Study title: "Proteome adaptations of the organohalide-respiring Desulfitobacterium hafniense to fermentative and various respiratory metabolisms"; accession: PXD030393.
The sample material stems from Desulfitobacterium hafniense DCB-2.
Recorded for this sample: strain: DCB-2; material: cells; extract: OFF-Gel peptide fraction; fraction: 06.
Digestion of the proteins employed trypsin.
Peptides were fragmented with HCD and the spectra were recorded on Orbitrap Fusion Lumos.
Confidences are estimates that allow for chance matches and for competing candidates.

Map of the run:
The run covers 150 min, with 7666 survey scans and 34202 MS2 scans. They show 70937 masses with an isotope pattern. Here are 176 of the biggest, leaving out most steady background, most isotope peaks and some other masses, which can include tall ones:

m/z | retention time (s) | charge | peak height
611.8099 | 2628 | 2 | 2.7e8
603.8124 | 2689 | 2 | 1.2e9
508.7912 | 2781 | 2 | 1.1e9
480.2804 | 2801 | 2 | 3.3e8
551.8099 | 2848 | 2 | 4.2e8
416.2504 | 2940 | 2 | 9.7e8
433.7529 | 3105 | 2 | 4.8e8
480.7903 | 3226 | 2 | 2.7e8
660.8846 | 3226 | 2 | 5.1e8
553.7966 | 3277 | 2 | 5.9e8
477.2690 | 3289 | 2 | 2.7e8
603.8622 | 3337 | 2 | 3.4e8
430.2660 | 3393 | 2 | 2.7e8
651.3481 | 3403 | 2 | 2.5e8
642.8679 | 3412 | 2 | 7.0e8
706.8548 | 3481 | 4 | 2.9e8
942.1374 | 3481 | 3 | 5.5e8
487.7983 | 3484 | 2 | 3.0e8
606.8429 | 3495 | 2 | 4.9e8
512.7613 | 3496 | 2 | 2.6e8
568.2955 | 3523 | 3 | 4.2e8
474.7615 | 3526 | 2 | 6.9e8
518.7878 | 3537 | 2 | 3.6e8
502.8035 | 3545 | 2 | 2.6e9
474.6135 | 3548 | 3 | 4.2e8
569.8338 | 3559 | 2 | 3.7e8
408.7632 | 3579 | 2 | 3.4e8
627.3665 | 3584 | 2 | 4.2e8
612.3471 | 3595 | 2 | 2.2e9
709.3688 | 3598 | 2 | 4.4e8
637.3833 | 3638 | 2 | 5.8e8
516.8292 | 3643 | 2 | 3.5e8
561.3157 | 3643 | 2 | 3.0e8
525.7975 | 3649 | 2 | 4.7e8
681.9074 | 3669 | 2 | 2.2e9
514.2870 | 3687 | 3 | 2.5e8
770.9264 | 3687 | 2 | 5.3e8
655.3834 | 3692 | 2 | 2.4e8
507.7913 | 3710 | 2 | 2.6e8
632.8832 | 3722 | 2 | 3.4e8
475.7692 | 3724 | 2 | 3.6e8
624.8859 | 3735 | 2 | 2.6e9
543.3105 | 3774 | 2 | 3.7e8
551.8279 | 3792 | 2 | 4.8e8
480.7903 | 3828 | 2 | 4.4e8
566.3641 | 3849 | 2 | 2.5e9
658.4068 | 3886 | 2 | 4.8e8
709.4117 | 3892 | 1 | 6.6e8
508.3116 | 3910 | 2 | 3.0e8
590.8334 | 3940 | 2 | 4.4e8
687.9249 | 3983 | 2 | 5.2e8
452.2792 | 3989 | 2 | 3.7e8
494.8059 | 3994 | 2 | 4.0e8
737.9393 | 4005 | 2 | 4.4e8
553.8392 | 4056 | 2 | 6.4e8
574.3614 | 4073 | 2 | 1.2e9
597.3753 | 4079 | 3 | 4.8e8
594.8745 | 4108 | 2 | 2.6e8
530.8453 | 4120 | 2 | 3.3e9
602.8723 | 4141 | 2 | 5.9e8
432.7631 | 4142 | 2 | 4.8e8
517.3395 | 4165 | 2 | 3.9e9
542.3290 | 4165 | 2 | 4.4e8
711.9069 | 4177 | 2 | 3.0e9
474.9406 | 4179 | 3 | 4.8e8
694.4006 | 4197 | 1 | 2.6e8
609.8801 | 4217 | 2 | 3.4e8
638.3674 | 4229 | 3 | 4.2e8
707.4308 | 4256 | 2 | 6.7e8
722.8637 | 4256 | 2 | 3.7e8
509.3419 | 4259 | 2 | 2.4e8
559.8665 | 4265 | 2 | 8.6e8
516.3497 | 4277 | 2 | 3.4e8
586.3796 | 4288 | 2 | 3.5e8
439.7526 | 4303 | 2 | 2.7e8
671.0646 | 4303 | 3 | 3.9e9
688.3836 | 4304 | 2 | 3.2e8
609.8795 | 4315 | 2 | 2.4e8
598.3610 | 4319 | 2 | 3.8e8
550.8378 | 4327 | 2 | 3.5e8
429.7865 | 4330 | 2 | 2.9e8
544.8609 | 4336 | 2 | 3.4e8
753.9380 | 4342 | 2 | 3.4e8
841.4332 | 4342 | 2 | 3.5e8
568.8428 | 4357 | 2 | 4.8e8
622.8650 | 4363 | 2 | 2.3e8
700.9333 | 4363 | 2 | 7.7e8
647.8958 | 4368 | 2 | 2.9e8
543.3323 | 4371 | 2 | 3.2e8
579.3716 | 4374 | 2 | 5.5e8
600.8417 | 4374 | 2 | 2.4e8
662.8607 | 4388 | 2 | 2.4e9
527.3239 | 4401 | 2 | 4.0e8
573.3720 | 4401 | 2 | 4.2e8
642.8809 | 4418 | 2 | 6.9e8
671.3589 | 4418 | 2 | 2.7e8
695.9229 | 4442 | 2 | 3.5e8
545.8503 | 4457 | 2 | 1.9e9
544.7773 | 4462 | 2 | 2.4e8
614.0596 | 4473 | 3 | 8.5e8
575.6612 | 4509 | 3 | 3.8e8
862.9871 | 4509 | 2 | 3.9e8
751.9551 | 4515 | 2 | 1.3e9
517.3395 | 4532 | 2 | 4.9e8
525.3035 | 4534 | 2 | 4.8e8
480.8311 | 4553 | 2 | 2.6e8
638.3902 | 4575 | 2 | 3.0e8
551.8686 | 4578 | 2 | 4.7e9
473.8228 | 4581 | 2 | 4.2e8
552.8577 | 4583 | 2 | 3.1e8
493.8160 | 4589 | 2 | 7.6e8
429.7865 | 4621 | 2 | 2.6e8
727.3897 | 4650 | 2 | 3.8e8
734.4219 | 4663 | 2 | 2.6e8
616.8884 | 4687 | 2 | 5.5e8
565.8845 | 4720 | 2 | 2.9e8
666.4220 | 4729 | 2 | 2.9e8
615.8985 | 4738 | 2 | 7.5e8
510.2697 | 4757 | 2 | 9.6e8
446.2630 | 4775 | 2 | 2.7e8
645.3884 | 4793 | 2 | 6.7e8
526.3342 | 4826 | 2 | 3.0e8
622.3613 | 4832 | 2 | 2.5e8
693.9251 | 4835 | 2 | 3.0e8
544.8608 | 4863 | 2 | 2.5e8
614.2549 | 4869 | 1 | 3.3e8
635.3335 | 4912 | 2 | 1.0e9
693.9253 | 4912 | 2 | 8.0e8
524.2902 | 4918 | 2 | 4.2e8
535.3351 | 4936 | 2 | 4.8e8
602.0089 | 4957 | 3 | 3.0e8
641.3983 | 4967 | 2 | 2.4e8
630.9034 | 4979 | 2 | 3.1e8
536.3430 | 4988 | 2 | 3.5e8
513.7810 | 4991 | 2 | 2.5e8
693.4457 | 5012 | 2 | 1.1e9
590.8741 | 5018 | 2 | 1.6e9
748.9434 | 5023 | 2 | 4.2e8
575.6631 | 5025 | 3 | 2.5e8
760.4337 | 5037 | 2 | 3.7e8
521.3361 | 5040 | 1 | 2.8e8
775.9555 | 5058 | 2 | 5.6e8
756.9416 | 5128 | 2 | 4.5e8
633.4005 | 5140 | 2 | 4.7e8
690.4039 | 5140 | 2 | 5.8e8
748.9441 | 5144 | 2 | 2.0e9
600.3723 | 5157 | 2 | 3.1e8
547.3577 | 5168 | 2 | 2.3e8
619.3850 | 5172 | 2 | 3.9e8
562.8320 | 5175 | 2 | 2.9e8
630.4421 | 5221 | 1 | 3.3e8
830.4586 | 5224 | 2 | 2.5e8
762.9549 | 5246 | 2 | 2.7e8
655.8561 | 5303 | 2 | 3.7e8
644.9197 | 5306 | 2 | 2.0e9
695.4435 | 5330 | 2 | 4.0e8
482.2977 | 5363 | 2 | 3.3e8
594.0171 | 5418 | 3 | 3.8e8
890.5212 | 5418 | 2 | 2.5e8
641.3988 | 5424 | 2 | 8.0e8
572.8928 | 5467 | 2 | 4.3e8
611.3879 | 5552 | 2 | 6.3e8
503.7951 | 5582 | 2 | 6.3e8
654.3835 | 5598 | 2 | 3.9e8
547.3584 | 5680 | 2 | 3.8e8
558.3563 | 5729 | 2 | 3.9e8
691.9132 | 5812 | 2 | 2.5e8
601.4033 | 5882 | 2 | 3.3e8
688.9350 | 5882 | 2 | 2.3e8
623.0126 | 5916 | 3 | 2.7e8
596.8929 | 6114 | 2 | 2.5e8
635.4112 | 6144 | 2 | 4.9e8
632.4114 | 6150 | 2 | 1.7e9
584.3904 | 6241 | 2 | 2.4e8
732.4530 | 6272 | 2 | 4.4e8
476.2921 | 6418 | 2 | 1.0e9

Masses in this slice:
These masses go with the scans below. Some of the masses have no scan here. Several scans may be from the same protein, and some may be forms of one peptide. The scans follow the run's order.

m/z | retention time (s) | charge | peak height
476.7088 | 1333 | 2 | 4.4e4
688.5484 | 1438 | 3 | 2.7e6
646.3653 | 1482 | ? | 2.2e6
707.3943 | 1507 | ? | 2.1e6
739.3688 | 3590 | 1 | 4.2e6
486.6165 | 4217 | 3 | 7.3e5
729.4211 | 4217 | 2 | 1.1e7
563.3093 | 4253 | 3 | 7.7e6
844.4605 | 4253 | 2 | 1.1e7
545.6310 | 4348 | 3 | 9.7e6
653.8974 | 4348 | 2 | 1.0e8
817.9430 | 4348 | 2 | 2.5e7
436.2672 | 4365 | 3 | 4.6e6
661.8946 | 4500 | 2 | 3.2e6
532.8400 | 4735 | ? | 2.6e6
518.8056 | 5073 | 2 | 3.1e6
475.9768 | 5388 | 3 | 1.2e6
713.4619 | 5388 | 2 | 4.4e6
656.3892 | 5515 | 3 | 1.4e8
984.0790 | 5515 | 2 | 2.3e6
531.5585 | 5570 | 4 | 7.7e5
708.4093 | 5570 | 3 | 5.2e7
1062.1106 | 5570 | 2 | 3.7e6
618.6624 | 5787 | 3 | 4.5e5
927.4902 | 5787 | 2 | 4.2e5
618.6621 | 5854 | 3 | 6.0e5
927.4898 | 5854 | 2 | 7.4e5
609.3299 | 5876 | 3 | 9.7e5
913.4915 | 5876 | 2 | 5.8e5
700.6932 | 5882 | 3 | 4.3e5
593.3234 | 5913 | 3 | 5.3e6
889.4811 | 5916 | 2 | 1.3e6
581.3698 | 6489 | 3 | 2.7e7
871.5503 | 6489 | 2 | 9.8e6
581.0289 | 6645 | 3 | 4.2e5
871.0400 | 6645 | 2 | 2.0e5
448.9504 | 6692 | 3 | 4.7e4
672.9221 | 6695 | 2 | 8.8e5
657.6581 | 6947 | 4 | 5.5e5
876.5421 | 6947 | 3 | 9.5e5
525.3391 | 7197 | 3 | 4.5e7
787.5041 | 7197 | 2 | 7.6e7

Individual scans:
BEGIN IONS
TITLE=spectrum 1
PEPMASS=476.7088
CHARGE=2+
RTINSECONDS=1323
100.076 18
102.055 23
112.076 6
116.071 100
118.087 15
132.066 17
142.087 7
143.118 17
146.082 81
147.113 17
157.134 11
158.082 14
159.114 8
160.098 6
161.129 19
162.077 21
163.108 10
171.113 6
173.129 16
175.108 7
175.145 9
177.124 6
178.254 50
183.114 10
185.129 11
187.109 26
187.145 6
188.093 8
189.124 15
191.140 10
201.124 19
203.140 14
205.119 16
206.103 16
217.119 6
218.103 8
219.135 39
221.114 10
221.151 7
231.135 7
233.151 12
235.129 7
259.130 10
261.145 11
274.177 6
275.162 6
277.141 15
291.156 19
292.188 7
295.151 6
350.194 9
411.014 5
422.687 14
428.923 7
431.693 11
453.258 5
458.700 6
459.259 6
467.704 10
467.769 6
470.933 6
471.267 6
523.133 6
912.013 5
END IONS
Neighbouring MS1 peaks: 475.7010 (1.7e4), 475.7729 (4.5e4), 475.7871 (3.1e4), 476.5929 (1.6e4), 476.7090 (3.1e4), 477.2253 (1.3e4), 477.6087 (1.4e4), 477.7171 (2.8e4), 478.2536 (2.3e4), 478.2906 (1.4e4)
Peak labels: no ion series assigned
Call: not identified

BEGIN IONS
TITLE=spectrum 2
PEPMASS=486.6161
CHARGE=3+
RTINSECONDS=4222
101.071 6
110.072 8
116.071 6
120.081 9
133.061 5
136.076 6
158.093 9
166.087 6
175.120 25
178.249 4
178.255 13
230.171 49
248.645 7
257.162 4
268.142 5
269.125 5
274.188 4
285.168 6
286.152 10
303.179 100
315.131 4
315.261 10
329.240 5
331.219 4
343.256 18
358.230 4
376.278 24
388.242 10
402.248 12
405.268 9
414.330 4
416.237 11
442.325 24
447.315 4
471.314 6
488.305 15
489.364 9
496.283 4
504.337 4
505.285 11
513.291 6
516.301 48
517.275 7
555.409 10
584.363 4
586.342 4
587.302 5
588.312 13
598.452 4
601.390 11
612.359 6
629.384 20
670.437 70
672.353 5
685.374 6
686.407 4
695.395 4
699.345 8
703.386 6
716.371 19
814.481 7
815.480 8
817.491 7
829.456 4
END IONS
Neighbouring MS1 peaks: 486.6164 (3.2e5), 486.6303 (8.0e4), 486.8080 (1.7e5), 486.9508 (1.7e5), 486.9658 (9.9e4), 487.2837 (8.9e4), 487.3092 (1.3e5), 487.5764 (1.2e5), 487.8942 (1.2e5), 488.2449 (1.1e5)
Peak labels:
y1 175.120
y2 274.188
y3 402.248
y4 517.275
y5 588.312
y6 716.371
y7 829.456
b1 331.219
b2 388.242
b3 516.301
b4 629.384
y1-NH3 158.093
y2-NH3 257.162
y6-NH3 699.345
b4-NH3 612.359
a3 488.305
a4 601.390
QAD internal 315.131
immonium Q 101.071
tag ion 230.171
Call: [+229.1629]-TGQILQADQVR (0.99)
From: 5-carboxymethyl-2-hydroxymuconate Delta-isomerase (Dhaf_3056, B8G018)

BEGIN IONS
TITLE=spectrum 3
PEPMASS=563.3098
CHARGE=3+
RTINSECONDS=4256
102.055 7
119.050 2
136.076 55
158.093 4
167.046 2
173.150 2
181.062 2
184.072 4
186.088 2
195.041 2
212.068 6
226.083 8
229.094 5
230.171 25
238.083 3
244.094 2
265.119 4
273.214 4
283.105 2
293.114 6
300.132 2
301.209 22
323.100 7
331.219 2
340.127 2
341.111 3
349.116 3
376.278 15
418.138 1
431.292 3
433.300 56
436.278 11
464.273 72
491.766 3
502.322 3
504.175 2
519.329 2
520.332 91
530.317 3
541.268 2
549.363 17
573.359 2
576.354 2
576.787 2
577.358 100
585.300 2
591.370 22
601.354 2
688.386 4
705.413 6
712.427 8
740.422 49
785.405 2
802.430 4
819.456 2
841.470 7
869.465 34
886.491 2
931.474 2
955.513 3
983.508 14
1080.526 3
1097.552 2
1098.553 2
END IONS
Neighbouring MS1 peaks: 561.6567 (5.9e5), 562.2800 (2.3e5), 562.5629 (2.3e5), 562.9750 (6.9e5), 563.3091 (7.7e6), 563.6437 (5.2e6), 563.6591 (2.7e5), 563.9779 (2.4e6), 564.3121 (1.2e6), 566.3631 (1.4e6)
Peak labels:
y1 376.278
y2 433.300
y3 520.332
y4 591.370
y5 705.413
y6 819.456
b1 301.209
b2 464.273
b3 577.358
b4 740.422
b5 869.465
b6 983.508
b7 1097.552
y3-H2O 502.322
y4-H2O 573.359
y5-NH3 688.386
y6-NH3 802.430
y7-NH3 931.474
b7-NH3 1080.526
a1 273.214
a2 436.278
a3 549.363
a4 712.427
a5 841.470
a6 955.513
NA-CO internal 158.093
NA internal 186.088
EN-H2O internal 226.083
NN internal 229.094
EN internal 244.094
YE-CO internal 265.119
YE internal 293.114
NNA internal 300.132
immonium E 102.055
immonium Y 136.076
tag ion 230.171
b7 13C 1098.553
Call: [+229.1629]-AYIYENNASGK[+229.1629] (0.99)
From: Elongation factor G (Dhaf_2972, B8FYS2)

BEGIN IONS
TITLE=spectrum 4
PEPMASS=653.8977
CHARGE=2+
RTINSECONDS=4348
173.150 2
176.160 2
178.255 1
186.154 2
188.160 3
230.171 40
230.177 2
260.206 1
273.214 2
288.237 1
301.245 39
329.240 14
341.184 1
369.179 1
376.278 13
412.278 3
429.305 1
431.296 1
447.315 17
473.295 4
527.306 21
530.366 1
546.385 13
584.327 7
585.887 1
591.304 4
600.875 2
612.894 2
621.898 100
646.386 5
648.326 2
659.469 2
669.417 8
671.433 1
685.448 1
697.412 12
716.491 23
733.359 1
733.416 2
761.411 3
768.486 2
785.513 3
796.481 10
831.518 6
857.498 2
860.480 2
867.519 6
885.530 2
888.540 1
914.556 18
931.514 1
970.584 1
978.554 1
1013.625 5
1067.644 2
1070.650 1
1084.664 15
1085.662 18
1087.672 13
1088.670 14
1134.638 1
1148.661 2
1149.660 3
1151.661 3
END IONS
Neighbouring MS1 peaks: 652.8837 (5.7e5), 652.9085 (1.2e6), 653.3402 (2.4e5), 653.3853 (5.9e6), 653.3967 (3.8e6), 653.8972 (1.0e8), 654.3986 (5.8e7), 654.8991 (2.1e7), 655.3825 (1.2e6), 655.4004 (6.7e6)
Peak labels:
y1 376.278
y2 447.315
y3 546.385
y4 659.469
y5 716.491
y6 831.518
y7 978.554
b1 329.240
b3 591.304
b4 648.326
b5 761.411
b6 860.480
b7 931.514
y2-H2O 429.305
y7-CH4SO 914.556
b2-CH4SO 412.278
b3-CH4SO 527.306
b4-CH4SO 584.327
b5-CH4SO 697.412
b6-CH4SO 796.481
b7-CH4SO 867.519
a1 301.245
a5 733.416
precursor-CH4SO++ 621.898
tag ion 230.171
Call: [+229.1629]-VM[+15.9949]DGIVAK[+229.1629] (0.99)
From: Proton-translocating NADH-quinone oxidoreductase, chain L (Dhaf_3743, B8FRJ9)

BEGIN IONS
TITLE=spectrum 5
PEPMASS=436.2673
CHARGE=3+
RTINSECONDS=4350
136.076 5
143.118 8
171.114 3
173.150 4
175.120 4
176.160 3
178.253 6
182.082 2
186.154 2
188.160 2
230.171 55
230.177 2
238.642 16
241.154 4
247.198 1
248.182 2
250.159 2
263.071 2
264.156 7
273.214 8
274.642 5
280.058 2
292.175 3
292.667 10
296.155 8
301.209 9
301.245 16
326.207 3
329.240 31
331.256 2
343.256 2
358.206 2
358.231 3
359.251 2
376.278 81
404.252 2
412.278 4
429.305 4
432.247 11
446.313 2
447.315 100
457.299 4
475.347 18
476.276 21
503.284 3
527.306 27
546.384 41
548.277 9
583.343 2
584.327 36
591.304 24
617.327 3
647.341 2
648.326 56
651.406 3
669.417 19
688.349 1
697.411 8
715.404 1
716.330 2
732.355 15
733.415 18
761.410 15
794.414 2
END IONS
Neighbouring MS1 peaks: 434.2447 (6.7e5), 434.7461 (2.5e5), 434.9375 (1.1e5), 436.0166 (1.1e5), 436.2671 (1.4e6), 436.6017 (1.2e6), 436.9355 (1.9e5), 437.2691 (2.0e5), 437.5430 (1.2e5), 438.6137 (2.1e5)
Same neutral mass as scan 4, at another charge and at about the same time. Recurring here: scan 4's b1, b3, b4, b5, y1, y2 and y3.
Peak labels:
y1 376.278
y2 447.315
y3 546.384
b1 329.240
b2 476.276
b3 591.304
b4 648.326
b5 761.410
y1-NH3 359.251
y2-H2O 429.305
b2-CH4SO 412.278
b3-CH4SO 527.306
b4-CH4SO 584.327
b5-CH4SO 697.411
a1 301.245
a5 733.415
GI-CO internal 143.118
GI internal 171.114
M[+15.9949]D internal 263.071
tag ion 230.171
Call: [+229.1629]-VM[+15.9949]DGIVAK[+229.1629] (0.99)
From: Proton-translocating NADH-quinone oxidoreductase, chain L (Dhaf_3743, B8FRJ9)

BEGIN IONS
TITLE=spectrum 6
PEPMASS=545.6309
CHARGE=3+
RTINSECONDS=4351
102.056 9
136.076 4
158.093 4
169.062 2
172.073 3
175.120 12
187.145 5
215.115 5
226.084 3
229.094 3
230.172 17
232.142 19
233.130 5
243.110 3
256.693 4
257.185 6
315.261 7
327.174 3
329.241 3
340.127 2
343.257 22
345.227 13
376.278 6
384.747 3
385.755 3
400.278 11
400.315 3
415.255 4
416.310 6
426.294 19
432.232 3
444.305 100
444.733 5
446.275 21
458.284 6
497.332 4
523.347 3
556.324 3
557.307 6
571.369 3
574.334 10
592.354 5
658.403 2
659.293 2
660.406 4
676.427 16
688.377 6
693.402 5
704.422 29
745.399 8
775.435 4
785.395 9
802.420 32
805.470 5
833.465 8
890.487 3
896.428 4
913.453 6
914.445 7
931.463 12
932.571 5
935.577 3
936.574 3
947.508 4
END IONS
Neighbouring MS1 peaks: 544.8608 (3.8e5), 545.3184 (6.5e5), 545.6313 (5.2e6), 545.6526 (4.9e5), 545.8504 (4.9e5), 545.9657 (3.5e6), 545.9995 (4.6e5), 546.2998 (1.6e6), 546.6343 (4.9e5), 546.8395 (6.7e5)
Peak labels:
y1 175.120
y2 232.142
y3 345.227
y4 446.275
y5 574.334
y6 688.377
y7 745.399
y8 802.420
y9 931.463
b1 343.257
b2 444.305
b4 704.422
b5 833.465
b6 890.487
b7 947.508
y1-NH3 158.093
y2-NH3 215.115
y5-H2O 556.324
y5-NH3 557.307
y8-NH3 785.395
y9-H2O 913.453
y9-NH3 914.445
b2-H2O 426.294
b3-H2O 523.347
a1 315.261
a2 416.310
a4 676.427
a5 805.470
GN internal 172.073
GGN internal 229.094
NQ internal 243.110
immonium E 102.056
immonium Y 136.076
tag ion 230.172
Call: [+229.1629]-LTPYEGGNQTIGR (0.99)
From: NADH-quinone oxidoreductase subunit A (nuoA, Q24UB5)

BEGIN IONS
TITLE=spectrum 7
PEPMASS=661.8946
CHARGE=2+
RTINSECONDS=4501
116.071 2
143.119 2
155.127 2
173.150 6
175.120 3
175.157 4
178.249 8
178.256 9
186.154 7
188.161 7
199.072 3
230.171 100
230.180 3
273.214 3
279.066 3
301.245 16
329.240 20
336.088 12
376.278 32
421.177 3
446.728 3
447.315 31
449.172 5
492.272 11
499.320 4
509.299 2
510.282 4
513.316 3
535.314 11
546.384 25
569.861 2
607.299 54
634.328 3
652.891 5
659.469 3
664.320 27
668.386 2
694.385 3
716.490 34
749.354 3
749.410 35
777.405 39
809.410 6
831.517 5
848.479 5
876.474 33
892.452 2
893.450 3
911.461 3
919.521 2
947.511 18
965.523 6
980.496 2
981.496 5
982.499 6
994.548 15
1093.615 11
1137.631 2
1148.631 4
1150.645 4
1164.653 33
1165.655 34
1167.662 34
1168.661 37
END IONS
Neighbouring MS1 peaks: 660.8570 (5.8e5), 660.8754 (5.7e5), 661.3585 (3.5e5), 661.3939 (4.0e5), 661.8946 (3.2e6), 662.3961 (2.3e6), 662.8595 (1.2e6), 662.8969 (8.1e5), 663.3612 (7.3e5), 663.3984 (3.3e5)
Relative to scan 4, the neutral mass is about 15.99 Da heavier. Shared peaks include scan 4's b1, y1, y2, y3, y4, y5 and y6. Shifted by that mass: scan 4's b3 to 607.299, b4 to 664.320, b5 to 777.405, b6 to 876.474, b7 to 947.511.
Peak labels:
y1 376.278
y2 447.315
y3 546.384
y4 659.469
y5 716.490
y6 831.517
y7 994.548
b1 329.240
b2 492.272
b3 607.299
b4 664.320
b5 777.405
b6 876.474
b7 947.511
a1 301.245
a5 749.410
a6 848.479
a7 919.521
precursor-H2O++ 652.891
M[+31.9898]D internal 279.066
M[+31.9898]DG internal 336.088
M[+31.9898]DGI internal 449.172
tag ion 230.171
Call: [+229.1629]-VM[+31.9898]DGIVAK[+229.1629] (0.90)
From: Proton-translocating NADH-quinone oxidoreductase, chain L (Dhaf_3743, B8FRJ9)

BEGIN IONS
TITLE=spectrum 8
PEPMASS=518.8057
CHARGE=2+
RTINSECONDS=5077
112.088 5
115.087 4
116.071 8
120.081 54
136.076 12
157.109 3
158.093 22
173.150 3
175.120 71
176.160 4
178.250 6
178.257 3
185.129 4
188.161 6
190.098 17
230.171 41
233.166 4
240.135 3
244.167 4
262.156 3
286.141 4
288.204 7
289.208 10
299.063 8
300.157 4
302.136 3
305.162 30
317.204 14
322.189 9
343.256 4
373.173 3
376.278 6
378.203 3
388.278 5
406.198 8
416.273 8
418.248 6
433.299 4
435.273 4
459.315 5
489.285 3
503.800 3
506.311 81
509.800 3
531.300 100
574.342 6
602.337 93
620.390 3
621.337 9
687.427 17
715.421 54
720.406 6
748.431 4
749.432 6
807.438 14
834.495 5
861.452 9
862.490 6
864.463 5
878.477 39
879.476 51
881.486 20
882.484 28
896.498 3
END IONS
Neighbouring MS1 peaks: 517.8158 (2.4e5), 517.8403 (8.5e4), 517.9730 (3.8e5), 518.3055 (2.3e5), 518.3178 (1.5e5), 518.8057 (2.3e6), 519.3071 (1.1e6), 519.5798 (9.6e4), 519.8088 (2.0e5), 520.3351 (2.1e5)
Peak labels:
y1 175.120
y2 322.189
y3 435.273
y4 506.311
y5 621.337
y6 720.406
b1 317.204
b2 416.273
b3 531.300
b4 602.337
b5 715.421
b6 862.490
y1-H2O 157.109
y1-NH3 158.093
y2-NH3 305.162
y3-NH3 418.248
y4-NH3 489.285
a1 289.208
a2 388.278
a4 574.342
a5 687.427
a6 834.495
precursor-H2O++ 509.800
AL internal 185.129
VDA internal 286.141
DAL internal 300.157
immonium R-NH3 112.088
immonium F 120.081
tag ion 230.171
Call: [+229.1629]-SVDALFR (0.99)
From: ABC transporter related (Dhaf_2548, B8FV66)

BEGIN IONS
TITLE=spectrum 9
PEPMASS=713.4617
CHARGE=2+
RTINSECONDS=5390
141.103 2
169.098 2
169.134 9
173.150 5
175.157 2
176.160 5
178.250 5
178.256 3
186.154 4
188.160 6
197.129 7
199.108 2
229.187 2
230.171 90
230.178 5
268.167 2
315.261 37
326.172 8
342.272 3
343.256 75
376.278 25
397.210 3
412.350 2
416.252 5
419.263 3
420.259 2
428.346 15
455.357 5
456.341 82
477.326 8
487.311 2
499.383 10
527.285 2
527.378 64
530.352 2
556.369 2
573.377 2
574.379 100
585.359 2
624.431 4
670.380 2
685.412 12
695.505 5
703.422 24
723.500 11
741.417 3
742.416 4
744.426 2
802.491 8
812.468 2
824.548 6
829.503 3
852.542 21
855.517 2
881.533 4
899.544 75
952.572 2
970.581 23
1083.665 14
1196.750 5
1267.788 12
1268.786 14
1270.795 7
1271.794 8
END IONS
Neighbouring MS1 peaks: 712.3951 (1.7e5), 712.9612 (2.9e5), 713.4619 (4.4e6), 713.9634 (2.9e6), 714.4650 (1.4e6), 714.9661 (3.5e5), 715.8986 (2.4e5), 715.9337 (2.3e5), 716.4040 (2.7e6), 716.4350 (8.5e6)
Peak labels:
y1 376.278
y2 477.326
y3 574.379
y4 703.422
y5 802.491
y6 899.544
y7 970.581
y8 1083.665
b1 343.256
b2 456.341
b3 527.378
b4 624.431
b5 723.500
b6 852.542
y3-H2O 556.369
y4-H2O 685.412
y6-H2O 881.533
y7-H2O 952.572
a1 315.261
a2 428.346
a3 499.383
a5 695.505
a6 824.548
AP-CO internal 141.103
AP internal 169.098
PV-CO internal 169.134
PV internal 197.129
PT internal 199.108
APV internal 268.167
PVE internal 326.172
APVE internal 397.210
tag ion 230.171
Call: [+229.1629]-LLAPVEPTK[+229.1629] (0.99)
From: 5-carboxymethyl-2-hydroxymuconate Delta-isomerase (Dhaf_3056, B8G018)

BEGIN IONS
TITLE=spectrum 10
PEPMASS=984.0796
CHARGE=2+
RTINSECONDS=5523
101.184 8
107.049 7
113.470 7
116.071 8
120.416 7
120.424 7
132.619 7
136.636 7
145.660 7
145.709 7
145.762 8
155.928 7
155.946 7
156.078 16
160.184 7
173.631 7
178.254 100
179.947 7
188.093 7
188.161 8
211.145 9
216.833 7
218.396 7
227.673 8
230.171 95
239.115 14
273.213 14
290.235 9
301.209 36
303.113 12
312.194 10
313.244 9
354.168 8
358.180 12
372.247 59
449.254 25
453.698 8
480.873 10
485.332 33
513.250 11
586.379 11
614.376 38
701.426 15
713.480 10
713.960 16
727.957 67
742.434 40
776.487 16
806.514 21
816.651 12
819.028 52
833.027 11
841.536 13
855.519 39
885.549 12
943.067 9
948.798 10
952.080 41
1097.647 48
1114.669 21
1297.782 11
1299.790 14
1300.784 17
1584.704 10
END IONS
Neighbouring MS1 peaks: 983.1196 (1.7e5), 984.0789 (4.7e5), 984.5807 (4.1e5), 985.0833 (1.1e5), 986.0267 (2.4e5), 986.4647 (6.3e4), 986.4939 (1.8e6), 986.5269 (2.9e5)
Peak labels:
y1 156.078
y2 303.113
y4 513.250
b1 301.209
b2 372.247
b3 485.332
b4 614.376
b5 742.434
b6 855.519
b8 1097.647
b9++ 727.957
b10++ 776.487
b11++ 833.027
y2-CH4SO 239.115
y4-CH4SO 449.254
y5-CH4SO 806.514
a1 273.213
a4 586.379
precursor-CH4SO++ 952.080
PIM[+15.9949] internal 358.180
LELK[+229.1629] internal 713.480
tag ion 230.171
Call: [+229.1629]-AALEQLELK[+229.1629]PIM[+15.9949]H (0.99)
From: Nicotinate-nucleotide--dimethylbenzimidazole phosphoribosyltransferase (cobT, B8G2F3)

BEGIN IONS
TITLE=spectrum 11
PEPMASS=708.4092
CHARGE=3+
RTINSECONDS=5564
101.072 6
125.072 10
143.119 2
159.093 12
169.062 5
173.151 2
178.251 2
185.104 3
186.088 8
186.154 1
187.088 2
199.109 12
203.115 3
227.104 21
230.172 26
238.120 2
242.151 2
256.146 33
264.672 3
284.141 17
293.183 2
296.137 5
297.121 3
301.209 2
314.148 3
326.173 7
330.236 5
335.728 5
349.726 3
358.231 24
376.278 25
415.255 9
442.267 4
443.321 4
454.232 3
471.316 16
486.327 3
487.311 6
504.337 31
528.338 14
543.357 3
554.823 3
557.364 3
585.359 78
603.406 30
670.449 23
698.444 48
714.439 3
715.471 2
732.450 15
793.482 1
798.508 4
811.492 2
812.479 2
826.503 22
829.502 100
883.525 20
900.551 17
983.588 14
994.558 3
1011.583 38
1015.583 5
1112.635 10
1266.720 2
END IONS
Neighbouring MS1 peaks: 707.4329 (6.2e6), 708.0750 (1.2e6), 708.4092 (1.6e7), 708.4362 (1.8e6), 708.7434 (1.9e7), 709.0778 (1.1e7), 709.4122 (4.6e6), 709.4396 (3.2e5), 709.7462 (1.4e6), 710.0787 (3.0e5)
Peak labels:
y1 376.278
y2 504.337
y3 603.406
y4 732.450
y5 829.502
y5++ 415.255
y6 1015.583
y7 1112.635
b1 358.231
b2 471.316
b3 528.338
b4 585.359
b5 698.444
b6 826.503
b7 883.525
b8 1011.583
y2-H2O 486.327
y2-NH3 487.311
y4-H2O 714.439
y5-H2O 811.492
y5-NH3 812.479
b8-NH3 994.558
a1 330.236
a2 443.321
a4 557.364
a5 670.449
a6 798.508
a8 983.588
QG internal 186.088
PE-CO internal 199.109
PE internal 227.104
IQ internal 242.151
PW-CO internal 256.146
PW internal 284.141
QGQ internal 314.148
PEV internal 326.173
PEVQ internal 454.232
immonium Q 101.072
immonium W 159.093
tag ion 230.172
Call: [+229.1629]-QLGGIQGQPWPEVQK[+229.1629] (0.99)
From: Nicotinate-nucleotide--dimethylbenzimidazole phosphoribosyltransferase (cobT, B8G2F3)

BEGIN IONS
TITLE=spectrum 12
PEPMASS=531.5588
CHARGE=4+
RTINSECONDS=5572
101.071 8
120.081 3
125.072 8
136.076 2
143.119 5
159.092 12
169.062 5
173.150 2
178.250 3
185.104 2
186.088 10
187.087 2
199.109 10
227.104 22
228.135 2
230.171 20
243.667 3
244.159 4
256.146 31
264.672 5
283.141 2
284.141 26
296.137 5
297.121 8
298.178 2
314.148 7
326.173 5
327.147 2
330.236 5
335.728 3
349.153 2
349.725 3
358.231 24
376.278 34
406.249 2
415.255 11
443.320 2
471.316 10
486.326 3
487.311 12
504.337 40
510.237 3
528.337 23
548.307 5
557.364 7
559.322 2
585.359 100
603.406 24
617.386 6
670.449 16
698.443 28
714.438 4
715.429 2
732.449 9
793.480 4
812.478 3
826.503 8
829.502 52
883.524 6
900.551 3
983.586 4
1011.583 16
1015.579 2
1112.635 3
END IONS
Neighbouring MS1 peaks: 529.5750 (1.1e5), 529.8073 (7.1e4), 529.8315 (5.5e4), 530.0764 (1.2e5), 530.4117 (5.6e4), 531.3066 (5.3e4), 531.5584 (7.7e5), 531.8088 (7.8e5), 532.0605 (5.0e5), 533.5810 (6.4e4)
The same neutral mass as scan 11, in a different charge state and at about the same time. Shared peaks include that scan's y1, y2, y3, y4, y5, y5++, y6 and y7.
Peak labels:
y1 376.278
y2 504.337
y3 603.406
y4 732.449
y5 829.502
y5++ 415.255
y6 1015.579
y7 1112.635
b1 358.231
b2 471.316
b3 528.337
b4 585.359
b5 698.443
b6 826.503
b7 883.524
b8 1011.583
y2-H2O 486.326
y2-NH3 487.311
y2-NH3++ 244.159
y4-H2O 714.438
y4-NH3 715.429
y5-NH3 812.478
y5-H2O++ 406.249
y7-NH3++ 548.307
a1 330.236
a2 443.320
a4 557.364
a5 670.449
a8 983.586
QG internal 186.088
PE-CO internal 199.109
PE internal 227.104
VQ internal 228.135
PW-CO internal 256.146
GQP internal 283.141
PW internal 284.141
QGQ internal 314.148
PEV internal 326.173
PWPE internal 510.237
immonium Q 101.071
immonium W 159.092
tag ion 230.171
Call: [+229.1629]-QLGGIQGQPWPEVQK[+229.1629] (0.99)
From: Nicotinate-nucleotide--dimethylbenzimidazole phosphoribosyltransferase (cobT, B8G2F3)

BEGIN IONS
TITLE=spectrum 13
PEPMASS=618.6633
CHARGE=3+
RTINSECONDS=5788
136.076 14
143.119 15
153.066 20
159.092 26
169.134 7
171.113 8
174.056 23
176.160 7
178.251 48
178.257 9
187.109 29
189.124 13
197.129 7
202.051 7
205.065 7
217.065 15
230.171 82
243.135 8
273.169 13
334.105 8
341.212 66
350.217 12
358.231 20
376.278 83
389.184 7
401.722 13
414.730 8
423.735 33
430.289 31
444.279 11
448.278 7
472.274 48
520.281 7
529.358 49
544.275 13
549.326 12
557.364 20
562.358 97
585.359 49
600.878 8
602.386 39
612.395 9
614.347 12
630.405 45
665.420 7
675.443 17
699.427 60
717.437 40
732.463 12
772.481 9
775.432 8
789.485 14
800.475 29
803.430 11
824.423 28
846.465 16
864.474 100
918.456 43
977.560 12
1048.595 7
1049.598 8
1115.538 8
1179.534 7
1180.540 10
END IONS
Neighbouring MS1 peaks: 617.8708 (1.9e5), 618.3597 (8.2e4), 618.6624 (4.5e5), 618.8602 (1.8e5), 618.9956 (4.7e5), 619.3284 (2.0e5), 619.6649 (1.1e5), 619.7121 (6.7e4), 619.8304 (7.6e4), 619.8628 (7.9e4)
Peak labels:
y1 376.278
y2 562.358
y3 675.443
y4 732.463
y5 789.485
b1 358.231
b2 472.274
b3 585.359
b4 803.430
b5 918.456
b8 1179.534
y2-NH3++ 273.169
b8-CH4SO 1115.538
a2 444.279
a3 557.364
a4 775.432
immonium W 159.092
tag ion 230.171
b8 13C 1180.540
Call: [+229.1629]-QNIW[+31.9898]DM[+15.9949]GGLWK[+229.1629] (0.90)
From: Proton-translocating NADH-quinone oxidoreductase, chain L (Dhaf_3743, B8FRJ9)

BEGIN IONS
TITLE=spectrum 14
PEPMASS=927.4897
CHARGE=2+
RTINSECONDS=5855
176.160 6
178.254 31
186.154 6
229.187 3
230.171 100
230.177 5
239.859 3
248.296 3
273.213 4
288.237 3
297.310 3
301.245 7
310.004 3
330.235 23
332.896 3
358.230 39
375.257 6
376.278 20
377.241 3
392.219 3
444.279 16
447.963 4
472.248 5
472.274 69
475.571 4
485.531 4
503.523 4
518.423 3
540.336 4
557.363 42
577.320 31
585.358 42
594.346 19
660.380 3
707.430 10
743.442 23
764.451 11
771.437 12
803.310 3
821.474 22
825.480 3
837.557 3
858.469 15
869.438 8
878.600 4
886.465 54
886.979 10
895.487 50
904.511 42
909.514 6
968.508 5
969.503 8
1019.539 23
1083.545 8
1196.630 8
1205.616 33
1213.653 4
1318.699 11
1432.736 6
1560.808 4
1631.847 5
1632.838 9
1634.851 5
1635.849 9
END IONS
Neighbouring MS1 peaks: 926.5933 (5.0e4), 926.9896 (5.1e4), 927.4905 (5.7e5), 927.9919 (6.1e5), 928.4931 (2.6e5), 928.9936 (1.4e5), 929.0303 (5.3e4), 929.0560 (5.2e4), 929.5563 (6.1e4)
The same neutral mass as scan 13, at another charge. A modification may sit on another residue here, which would move the fragments between the two sites. Recurring here: scan 13's b1, b2, b3 and y1.
Peak labels:
y1 376.278
y2 594.346
y3 707.430
y4 764.451
y5 821.474
y6 968.508
y7 1083.545
b1 358.230
b2 472.274
b3 585.358
b4 771.437
b5 886.465
y2-NH3 577.320
y6-CH4SO 904.511
y7-CH4SO 1019.539
y8-CH4SO 1205.616
y9-CH4SO 1318.699
b5-NH3 869.438
b6-CH4SO 969.503
b9-CH4SO 1196.630
a1 330.235
a2 444.279
a3 557.363
a4 743.442
a5 858.469
precursor-CH4SO++ 895.487
tag ion 230.171
Call: [+229.1629]-QNIWDM[+15.9949]GGLW[+31.9898]K[+229.1629] (0.90)
From: Proton-translocating NADH-quinone oxidoreductase, chain L (Dhaf_3743, B8FRJ9)

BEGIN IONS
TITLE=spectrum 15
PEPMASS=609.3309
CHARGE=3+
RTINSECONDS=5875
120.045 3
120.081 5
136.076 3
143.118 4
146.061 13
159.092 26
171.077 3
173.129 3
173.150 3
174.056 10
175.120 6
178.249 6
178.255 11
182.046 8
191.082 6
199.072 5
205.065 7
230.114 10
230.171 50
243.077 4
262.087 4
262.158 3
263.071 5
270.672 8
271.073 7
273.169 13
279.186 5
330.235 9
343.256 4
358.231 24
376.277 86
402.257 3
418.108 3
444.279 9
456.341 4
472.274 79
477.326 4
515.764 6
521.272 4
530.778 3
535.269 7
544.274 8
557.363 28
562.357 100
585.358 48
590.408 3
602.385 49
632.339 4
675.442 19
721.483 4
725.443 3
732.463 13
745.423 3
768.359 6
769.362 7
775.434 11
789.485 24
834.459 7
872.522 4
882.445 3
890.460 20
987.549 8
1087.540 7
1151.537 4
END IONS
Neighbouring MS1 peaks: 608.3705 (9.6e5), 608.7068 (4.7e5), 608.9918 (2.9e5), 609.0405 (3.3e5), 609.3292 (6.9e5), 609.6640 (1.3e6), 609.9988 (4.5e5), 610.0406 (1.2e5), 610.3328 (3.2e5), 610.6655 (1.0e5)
Compared with scan 14, this peptide measures about 27.99 Da lighter. The peaks in common include that scan's b1, b2, b3 and y1.
Peak labels:
y1 376.277
y2 562.357
y3 675.442
y4 732.463
y5 789.485
b1 358.231
b2 472.274
b3 585.358
b4 775.434
b5 890.460
b8 1151.537
y2-NH3++ 273.169
y6-CH4SO 872.522
y7-CH4SO 987.549
b8-CH4SO 1087.540
a1 330.235
a2 444.279
a3 557.363
M[+15.9949]G internal 205.065
M[+15.9949]GG internal 262.087
DM[+15.9949] internal 263.071
immonium W 159.092
tag ion 230.171
Call: [+229.1629]-QNIW[+3.9949]DM[+15.9949]GGLWK[+229.1629] (0.90)
From: Proton-translocating NADH-quinone oxidoreductase, chain L (Dhaf_3743, B8FRJ9)

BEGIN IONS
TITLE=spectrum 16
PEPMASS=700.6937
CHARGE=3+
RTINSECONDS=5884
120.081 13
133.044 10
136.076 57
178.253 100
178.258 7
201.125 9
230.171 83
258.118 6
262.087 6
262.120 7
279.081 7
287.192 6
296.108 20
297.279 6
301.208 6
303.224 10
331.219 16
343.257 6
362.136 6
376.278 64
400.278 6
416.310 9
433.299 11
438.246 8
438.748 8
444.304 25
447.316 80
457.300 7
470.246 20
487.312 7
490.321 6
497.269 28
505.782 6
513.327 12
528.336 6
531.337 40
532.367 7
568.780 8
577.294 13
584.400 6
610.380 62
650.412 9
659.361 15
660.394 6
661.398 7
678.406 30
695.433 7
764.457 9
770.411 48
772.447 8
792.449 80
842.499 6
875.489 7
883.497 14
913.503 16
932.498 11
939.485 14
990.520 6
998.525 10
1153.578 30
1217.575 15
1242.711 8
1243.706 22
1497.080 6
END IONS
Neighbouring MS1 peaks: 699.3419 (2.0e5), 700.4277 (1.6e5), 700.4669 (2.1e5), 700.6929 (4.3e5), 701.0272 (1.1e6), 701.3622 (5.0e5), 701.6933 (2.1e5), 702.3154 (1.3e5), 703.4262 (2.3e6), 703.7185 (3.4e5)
Peak labels:
y1 376.278
y2 447.316
y3 610.380
y4 770.411
y5 883.497
y6 998.525
b1 331.219
b2 444.304
b3 531.337
b4 678.406
b5 792.449
b6 939.485
b8 1217.575
b3-H2O 513.327
b4-H2O 660.394
b6-CH4SO 875.489
b8-CH4SO 1153.578
a1 303.224
a2 416.310
a4 650.412
a5 764.457
LS internal 201.125
NM[+15.9949] internal 262.087
FN internal 262.120
immonium F 120.081
immonium C(cam) 133.044
immonium Y 136.076
tag ion 230.171
Call: [+229.1629]-TLSFNM[+15.9949]YDIC[+57.0215]YAK[+229.1629] (0.99)
From: S-adenosylmethionine decarboxylase proenzyme (speD, B8G177)

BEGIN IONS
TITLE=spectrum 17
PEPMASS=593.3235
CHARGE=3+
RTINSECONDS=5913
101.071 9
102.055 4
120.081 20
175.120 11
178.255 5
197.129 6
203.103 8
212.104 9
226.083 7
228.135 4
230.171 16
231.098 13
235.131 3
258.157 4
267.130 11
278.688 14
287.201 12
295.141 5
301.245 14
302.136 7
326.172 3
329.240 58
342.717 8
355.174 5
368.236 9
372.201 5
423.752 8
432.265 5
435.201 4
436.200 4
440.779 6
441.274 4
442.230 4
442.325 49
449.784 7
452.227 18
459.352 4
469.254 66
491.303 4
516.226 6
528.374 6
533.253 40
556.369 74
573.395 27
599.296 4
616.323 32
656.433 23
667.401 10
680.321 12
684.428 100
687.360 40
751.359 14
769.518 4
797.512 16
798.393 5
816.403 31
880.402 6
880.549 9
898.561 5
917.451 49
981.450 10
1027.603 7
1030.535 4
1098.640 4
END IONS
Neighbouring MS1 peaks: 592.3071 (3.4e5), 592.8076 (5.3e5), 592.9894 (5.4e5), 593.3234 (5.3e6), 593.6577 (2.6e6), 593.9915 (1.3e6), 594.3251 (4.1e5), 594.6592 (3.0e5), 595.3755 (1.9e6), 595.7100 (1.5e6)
Peak labels:
y1 175.120
y3 436.200
y4 533.253
y4++ 267.130
y5 680.321
y6 751.359
y7 880.402
y8 981.450
b1 329.240
b2 442.325
b3 556.369
b4 684.428
b5 797.512
b6 898.561
b7 1027.603
b8 1098.640
y2-CH4SO 258.157
y3-CH4SO 372.201
y4-CH4SO 469.254
y4-NH3 516.226
y4-CH4SO++ 235.131
y5-CH4SO 616.323
y6-CH4SO 687.360
y7-CH4SO 816.403
y8-CH4SO 917.451
y9-CH4SO 1030.535
b4-NH3 667.401
b6-H2O 880.549
a1 301.245
a3 528.374
a4 656.433
a5 769.518
TE-CO internal 203.103
PN internal 212.104
LN internal 228.135
TE internal 231.098
TEA internal 302.136
immonium Q 101.071
immonium E 102.055
immonium F 120.081
tag ion 230.171
Call: [+229.1629]-VLNQLTEAFPNM[+15.9949]R (0.99)
From: Elongation factor G (Dhaf_2972, B8FYS2)

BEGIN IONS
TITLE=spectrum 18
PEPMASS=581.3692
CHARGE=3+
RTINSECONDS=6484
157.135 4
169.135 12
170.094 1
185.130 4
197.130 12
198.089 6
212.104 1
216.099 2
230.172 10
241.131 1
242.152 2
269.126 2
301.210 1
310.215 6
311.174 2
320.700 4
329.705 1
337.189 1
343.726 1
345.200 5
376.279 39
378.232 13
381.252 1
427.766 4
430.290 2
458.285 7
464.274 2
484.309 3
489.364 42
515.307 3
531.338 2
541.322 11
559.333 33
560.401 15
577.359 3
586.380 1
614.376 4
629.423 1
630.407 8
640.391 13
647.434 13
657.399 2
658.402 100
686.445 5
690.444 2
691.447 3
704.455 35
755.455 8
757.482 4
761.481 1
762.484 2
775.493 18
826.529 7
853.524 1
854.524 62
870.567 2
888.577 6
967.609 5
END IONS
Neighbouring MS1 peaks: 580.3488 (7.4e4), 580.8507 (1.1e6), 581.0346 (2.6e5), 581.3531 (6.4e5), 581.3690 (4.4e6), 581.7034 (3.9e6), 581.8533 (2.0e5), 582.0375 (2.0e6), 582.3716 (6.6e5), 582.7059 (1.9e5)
Peak labels:
y1 376.279
y2 489.364
y3 560.401
y4 647.434
y5 704.455
y6 775.493
y7 888.577
b1 345.200
b2 458.285
b3 559.333
b4 658.402
b5 755.455
b6 854.524
b7 967.609
y4-H2O 629.423
y4-NH3 630.407
y5-H2O 686.445
y5-H2O++ 343.726
y6-H2O 757.482
y7-H2O 870.567
y12-H2O++ 690.444
b3-H2O 541.322
b4-H2O 640.391
a2 430.290
a3 531.338
a6 826.529
LA-CO internal 157.135
VP-CO internal 169.135
LA internal 185.130
VP internal 197.130
AGS-H2O internal 198.089
AGS internal 216.099
LAG internal 242.152
PVL internal 310.215
PVLA internal 381.252
tag ion 230.172
Call: [+229.1629]-DLTVPVLAGSALK[+229.1629] (0.99)
From: Elongation factor G (Dhaf_2972, B8FYS2)

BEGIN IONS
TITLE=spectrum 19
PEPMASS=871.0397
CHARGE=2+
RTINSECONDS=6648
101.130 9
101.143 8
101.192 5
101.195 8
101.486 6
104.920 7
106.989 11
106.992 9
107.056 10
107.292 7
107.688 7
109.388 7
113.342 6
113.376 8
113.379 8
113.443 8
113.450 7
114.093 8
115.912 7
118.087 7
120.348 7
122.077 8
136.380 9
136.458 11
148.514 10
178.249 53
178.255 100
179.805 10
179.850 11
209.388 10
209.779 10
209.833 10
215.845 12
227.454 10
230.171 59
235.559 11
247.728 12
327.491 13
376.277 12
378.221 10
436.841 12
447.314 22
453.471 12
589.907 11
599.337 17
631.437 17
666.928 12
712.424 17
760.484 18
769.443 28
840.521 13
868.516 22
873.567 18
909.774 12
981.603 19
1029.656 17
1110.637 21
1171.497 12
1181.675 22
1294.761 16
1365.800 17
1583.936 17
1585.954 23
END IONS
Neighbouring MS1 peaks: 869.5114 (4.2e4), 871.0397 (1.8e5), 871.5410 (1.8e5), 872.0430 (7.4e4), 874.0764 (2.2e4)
Peak labels:
y1 376.277
y2 447.314
y4 631.437
y5 760.484
y6 873.567
y8 1029.656
b4 599.337
b5 712.424
b6 769.443
b7 868.516
b8 981.603
b9 1110.637
b10 1181.675
b11 1294.761
b12 1365.800
a7 840.521
tag ion 230.171
Call: [+229.1629]-PQGSLGVLEALAK[+229.1629] (0.99)
From: Nicotinate-nucleotide--dimethylbenzimidazole phosphoribosyltransferase (cobT, B8G2F3)

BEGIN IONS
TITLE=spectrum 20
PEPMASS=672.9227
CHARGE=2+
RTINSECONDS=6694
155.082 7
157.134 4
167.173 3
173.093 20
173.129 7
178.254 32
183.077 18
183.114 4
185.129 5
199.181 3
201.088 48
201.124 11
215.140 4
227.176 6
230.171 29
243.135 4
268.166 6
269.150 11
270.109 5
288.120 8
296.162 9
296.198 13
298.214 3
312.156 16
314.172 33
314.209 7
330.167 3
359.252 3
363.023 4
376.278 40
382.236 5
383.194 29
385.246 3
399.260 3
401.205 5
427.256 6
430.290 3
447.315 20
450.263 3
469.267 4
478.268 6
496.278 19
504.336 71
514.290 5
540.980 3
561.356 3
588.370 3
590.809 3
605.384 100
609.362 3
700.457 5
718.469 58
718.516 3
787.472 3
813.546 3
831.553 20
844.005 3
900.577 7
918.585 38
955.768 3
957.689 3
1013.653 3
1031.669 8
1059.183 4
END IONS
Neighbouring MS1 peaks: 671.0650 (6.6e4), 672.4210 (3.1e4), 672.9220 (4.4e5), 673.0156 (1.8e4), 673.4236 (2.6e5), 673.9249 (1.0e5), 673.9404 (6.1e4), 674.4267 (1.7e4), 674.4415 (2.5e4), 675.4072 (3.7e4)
Peak labels:
y1 376.278
y2 447.315
y3 504.336
y4 605.384
y5 718.469
y6 831.553
y7 918.585
y8 1031.669
b2 201.088
b3 314.172
b4 427.256
b5 514.290
y1-NH3 359.252
y2-NH3 430.290
y5-H2O 700.457
y6-H2O 813.546
y7-H2O 900.577
y8-H2O 1013.653
b2-H2O 183.077
b3-H2O 296.162
b5-H2O 496.278
b6-H2O 609.362
a2 173.093
a4 399.260
AL-CO internal 157.134
LS-CO internal 173.129
LS-H2O internal 183.114
AL internal 185.129
LL-CO internal 199.181
LS internal 201.124
LT internal 215.140
LL internal 227.176
LLS-H2O internal 296.198
ALL internal 298.214
LLS internal 314.209
ALLS internal 385.246
tag ion 230.171
Call: EALLSLLTGAK[+229.1629] (0.99)
From: Nicotinate-nucleotide--dimethylbenzimidazole phosphoribosyltransferase (cobT, B8G2F3)

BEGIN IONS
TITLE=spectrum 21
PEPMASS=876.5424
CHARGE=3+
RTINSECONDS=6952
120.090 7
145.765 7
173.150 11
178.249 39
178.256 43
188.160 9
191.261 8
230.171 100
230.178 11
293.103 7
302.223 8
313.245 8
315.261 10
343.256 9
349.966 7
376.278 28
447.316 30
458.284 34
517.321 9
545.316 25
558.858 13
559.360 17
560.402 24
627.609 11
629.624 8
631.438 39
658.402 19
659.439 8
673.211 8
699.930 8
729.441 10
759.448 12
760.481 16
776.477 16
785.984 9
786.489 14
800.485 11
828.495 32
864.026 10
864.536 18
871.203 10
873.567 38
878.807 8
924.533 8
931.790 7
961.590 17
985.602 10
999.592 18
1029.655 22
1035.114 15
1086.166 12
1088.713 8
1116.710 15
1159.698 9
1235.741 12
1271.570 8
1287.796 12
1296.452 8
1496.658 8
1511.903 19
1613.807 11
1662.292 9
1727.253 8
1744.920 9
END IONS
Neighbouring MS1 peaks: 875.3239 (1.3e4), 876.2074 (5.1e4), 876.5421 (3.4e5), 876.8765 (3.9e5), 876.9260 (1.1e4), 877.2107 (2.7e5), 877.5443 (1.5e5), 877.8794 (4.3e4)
Relative to scan 19, the neutral mass is about 886.54 Da heavier. Shared peaks include that scan's y1, y2, y4, y5, y6 and y8.
Peak labels:
y1 376.278
y2 447.316
y3 560.402
y4 631.438
y5 760.481
y6 873.567
y8 1029.655
y13 1511.903
b1 343.256
b2 458.284
b3 545.316
b4 658.402
b5 759.448
b6 1116.710
b6++ 558.858
b9++ 699.930
b12++ 828.495
a1 315.261
a3 517.321
a6 1088.713
tag ion 230.171
b6++ 13C 559.360
Call: [+229.1629]-LDSLTK[+229.1629]PQGSLGVLEALAK[+229.1629] (0.99)
From: Nicotinate-nucleotide--dimethylbenzimidazole phosphoribosyltransferase (cobT, B8G2F3)

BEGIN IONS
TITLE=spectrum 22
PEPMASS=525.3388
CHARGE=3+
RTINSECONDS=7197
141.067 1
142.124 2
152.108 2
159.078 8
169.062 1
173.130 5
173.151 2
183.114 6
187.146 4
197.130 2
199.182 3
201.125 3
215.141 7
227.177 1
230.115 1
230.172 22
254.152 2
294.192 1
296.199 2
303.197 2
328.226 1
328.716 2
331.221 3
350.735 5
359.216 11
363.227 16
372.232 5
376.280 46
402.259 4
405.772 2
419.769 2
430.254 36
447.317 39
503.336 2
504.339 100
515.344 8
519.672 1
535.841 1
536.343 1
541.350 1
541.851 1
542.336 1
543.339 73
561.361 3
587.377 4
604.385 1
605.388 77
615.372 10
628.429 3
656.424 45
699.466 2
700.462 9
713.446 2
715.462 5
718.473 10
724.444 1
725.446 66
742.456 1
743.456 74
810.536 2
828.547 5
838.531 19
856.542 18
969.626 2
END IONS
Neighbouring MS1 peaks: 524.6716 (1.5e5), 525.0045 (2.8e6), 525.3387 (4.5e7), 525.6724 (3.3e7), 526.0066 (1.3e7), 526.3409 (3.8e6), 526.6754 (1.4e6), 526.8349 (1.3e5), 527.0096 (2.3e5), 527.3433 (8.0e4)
Compared with scan 20, this peptide measures about 229.16 Da heavier. Shared peaks include that scan's y1, y2, y3, y4 and y5. Moved by the same mass: scan 20's b2 to 430.254, b3 to 543.339, b4 to 656.424, b5 to 743.456.
Peak labels:
y1 376.280
y2 447.317
y3 504.339
y4 605.388
y4++ 303.197
y5 718.473
b1 359.216
b2 430.254
b3 543.339
b4 656.424
b5 743.456
b6 856.542
b7 969.626
y4-H2O 587.377
y4-H2O++ 294.192
y5-H2O 700.462
y5-H2O++ 350.735
b5-H2O 725.446
b6-H2O 838.531
a1 331.221
a2 402.259
a3 515.344
a4 628.429
a5 715.462
a6 828.547
TG-H2O internal 141.067
TG internal 159.078
LS-CO internal 173.130
LS-H2O internal 183.114
LT-CO internal 187.146
LT-H2O internal 197.130
LL-CO internal 199.182
LS internal 201.125
LT internal 215.141
LL internal 227.177
TGA internal 230.115
LLT internal 328.226
tag ion 230.172
Call: [+229.1629]-EALLSLLTGAK[+229.1629] (0.99)
From: Nicotinate-nucleotide--dimethylbenzimidazole phosphoribosyltransferase (cobT, B8G2F3)

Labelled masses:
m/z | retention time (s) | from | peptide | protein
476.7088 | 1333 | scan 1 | unknown | -
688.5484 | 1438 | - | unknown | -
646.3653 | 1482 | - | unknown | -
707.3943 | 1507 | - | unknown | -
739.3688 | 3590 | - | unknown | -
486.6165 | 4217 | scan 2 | [+229.1629]-TGQILQADQVR | 5-carboxymethyl-2-hydroxymuconate Delta-isomerase (B8G018)
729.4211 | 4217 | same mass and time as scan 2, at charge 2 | [+229.1629]-TGQILQADQVR | 5-carboxymethyl-2-hydroxymuconate Delta-isomerase (B8G018)
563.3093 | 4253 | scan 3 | [+229.1629]-AYIYENNASGK[+229.1629] | Elongation factor G (B8FYS2)
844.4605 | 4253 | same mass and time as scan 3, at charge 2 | [+229.1629]-AYIYENNASGK[+229.1629] | Elongation factor G (B8FYS2)
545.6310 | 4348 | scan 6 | [+229.1629]-LTPYEGGNQTIGR | nuoA
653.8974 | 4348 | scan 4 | [+229.1629]-VM[+15.9949]DGIVAK[+229.1629] | Proton-translocating NADH-quinone oxidoreductase, chain L (B8FRJ9)
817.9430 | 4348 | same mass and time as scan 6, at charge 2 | [+229.1629]-LTPYEGGNQTIGR | nuoA
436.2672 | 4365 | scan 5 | [+229.1629]-VM[+15.9949]DGIVAK[+229.1629] | Proton-translocating NADH-quinone oxidoreductase, chain L (B8FRJ9)
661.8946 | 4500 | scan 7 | [+229.1629]-VM[+31.9898]DGIVAK[+229.1629] | Proton-translocating NADH-quinone oxidoreductase, chain L (B8FRJ9)
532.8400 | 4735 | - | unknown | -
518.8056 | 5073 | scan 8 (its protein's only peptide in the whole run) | [+229.1629]-SVDALFR | ABC transporter related (B8FV66) (rests on one peptide)
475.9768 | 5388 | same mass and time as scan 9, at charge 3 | [+229.1629]-LLAPVEPTK[+229.1629] | 5-carboxymethyl-2-hydroxymuconate Delta-isomerase (B8G018)
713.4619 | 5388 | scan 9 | [+229.1629]-LLAPVEPTK[+229.1629] | 5-carboxymethyl-2-hydroxymuconate Delta-isomerase (B8G018)
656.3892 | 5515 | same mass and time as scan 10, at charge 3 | [+229.1629]-AALEQLELK[+229.1629]PIM[+15.9949]H | cobT
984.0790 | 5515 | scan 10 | [+229.1629]-AALEQLELK[+229.1629]PIM[+15.9949]H | cobT
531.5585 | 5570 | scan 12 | [+229.1629]-QLGGIQGQPWPEVQK[+229.1629] | cobT
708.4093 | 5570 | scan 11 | [+229.1629]-QLGGIQGQPWPEVQK[+229.1629] | cobT
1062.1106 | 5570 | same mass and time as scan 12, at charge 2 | [+229.1629]-QLGGIQGQPWPEVQK[+229.1629] | cobT
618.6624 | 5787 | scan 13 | [+229.1629]-QNIW[+31.9898]DM[+15.9949]GGLWK[+229.1629] | Proton-translocating NADH-quinone oxidoreductase, chain L (B8FRJ9)
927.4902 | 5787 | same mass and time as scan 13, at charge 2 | [+229.1629]-QNIW[+31.9898]DM[+15.9949]GGLWK[+229.1629] | Proton-translocating NADH-quinone oxidoreductase, chain L (B8FRJ9)
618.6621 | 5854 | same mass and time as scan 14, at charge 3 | [+229.1629]-QNIWDM[+15.9949]GGLW[+31.9898]K[+229.1629] | Proton-translocating NADH-quinone oxidoreductase, chain L (B8FRJ9)
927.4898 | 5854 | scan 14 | [+229.1629]-QNIWDM[+15.9949]GGLW[+31.9898]K[+229.1629] | Proton-translocating NADH-quinone oxidoreductase, chain L (B8FRJ9)
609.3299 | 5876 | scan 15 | [+229.1629]-QNIW[+3.9949]DM[+15.9949]GGLWK[+229.1629] | Proton-translocating NADH-quinone oxidoreductase, chain L (B8FRJ9)
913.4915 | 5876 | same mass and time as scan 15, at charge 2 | [+229.1629]-QNIW[+3.9949]DM[+15.9949]GGLWK[+229.1629] | Proton-translocating NADH-quinone oxidoreductase, chain L (B8FRJ9)
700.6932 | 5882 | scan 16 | [+229.1629]-TLSFNM[+15.9949]YDIC[+57.0215]YAK[+229.1629] | speD
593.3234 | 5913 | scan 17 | [+229.1629]-VLNQLTEAFPNM[+15.9949]R | Elongation factor G (B8FYS2)
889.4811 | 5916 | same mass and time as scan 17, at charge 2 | [+229.1629]-VLNQLTEAFPNM[+15.9949]R | Elongation factor G (B8FYS2)
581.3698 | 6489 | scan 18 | [+229.1629]-DLTVPVLAGSALK[+229.1629] | Elongation factor G (B8FYS2)
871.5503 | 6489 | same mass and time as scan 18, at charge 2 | [+229.1629]-DLTVPVLAGSALK[+229.1629] | Elongation factor G (B8FYS2)
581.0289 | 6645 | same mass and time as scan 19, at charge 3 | [+229.1629]-PQGSLGVLEALAK[+229.1629] | cobT
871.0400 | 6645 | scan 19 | [+229.1629]-PQGSLGVLEALAK[+229.1629] | cobT
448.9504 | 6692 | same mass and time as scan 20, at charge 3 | EALLSLLTGAK[+229.1629] | cobT
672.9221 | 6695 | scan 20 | EALLSLLTGAK[+229.1629] | cobT
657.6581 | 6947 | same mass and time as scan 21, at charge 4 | [+229.1629]-LDSLTK[+229.1629]PQGSLGVLEALAK[+229.1629] | cobT
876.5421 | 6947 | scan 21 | [+229.1629]-LDSLTK[+229.1629]PQGSLGVLEALAK[+229.1629] | cobT
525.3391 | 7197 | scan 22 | [+229.1629]-EALLSLLTGAK[+229.1629] | cobT
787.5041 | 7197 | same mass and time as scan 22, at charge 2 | [+229.1629]-EALLSLLTGAK[+229.1629] | cobT

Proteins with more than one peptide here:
- Scans 2 and 9: 2 peptides of 5-carboxymethyl-2-hydroxymuconate Delta-isomerase (Dhaf_3056, B8G018). These scans cover residues 37-56 of its 251 residues.
- Scans 3, 17 and 18: 3 peptides of Elongation factor G (Dhaf_2972, B8FYS2). These scans cover residues 146-158, 183-193 and 251-263 of its 673 residues.
- Scans 4, 5, 7, 13, 14 and 15: 2 peptides of Proton-translocating NADH-quinone oxidoreductase, chain L (Dhaf_3743, B8FRJ9). These scans cover residues 379-389 and 570-577 of its 651 residues.
- Scans 10, 11, 12, 19, 20, 21 and 22: 5 peptides of Nicotinate-nucleotide--dimethylbenzimidazole phosphoribosyltransferase (cobT, B8G2F3). These scans cover residues 44-77, 165-175 and 316-328 of its 368 residues.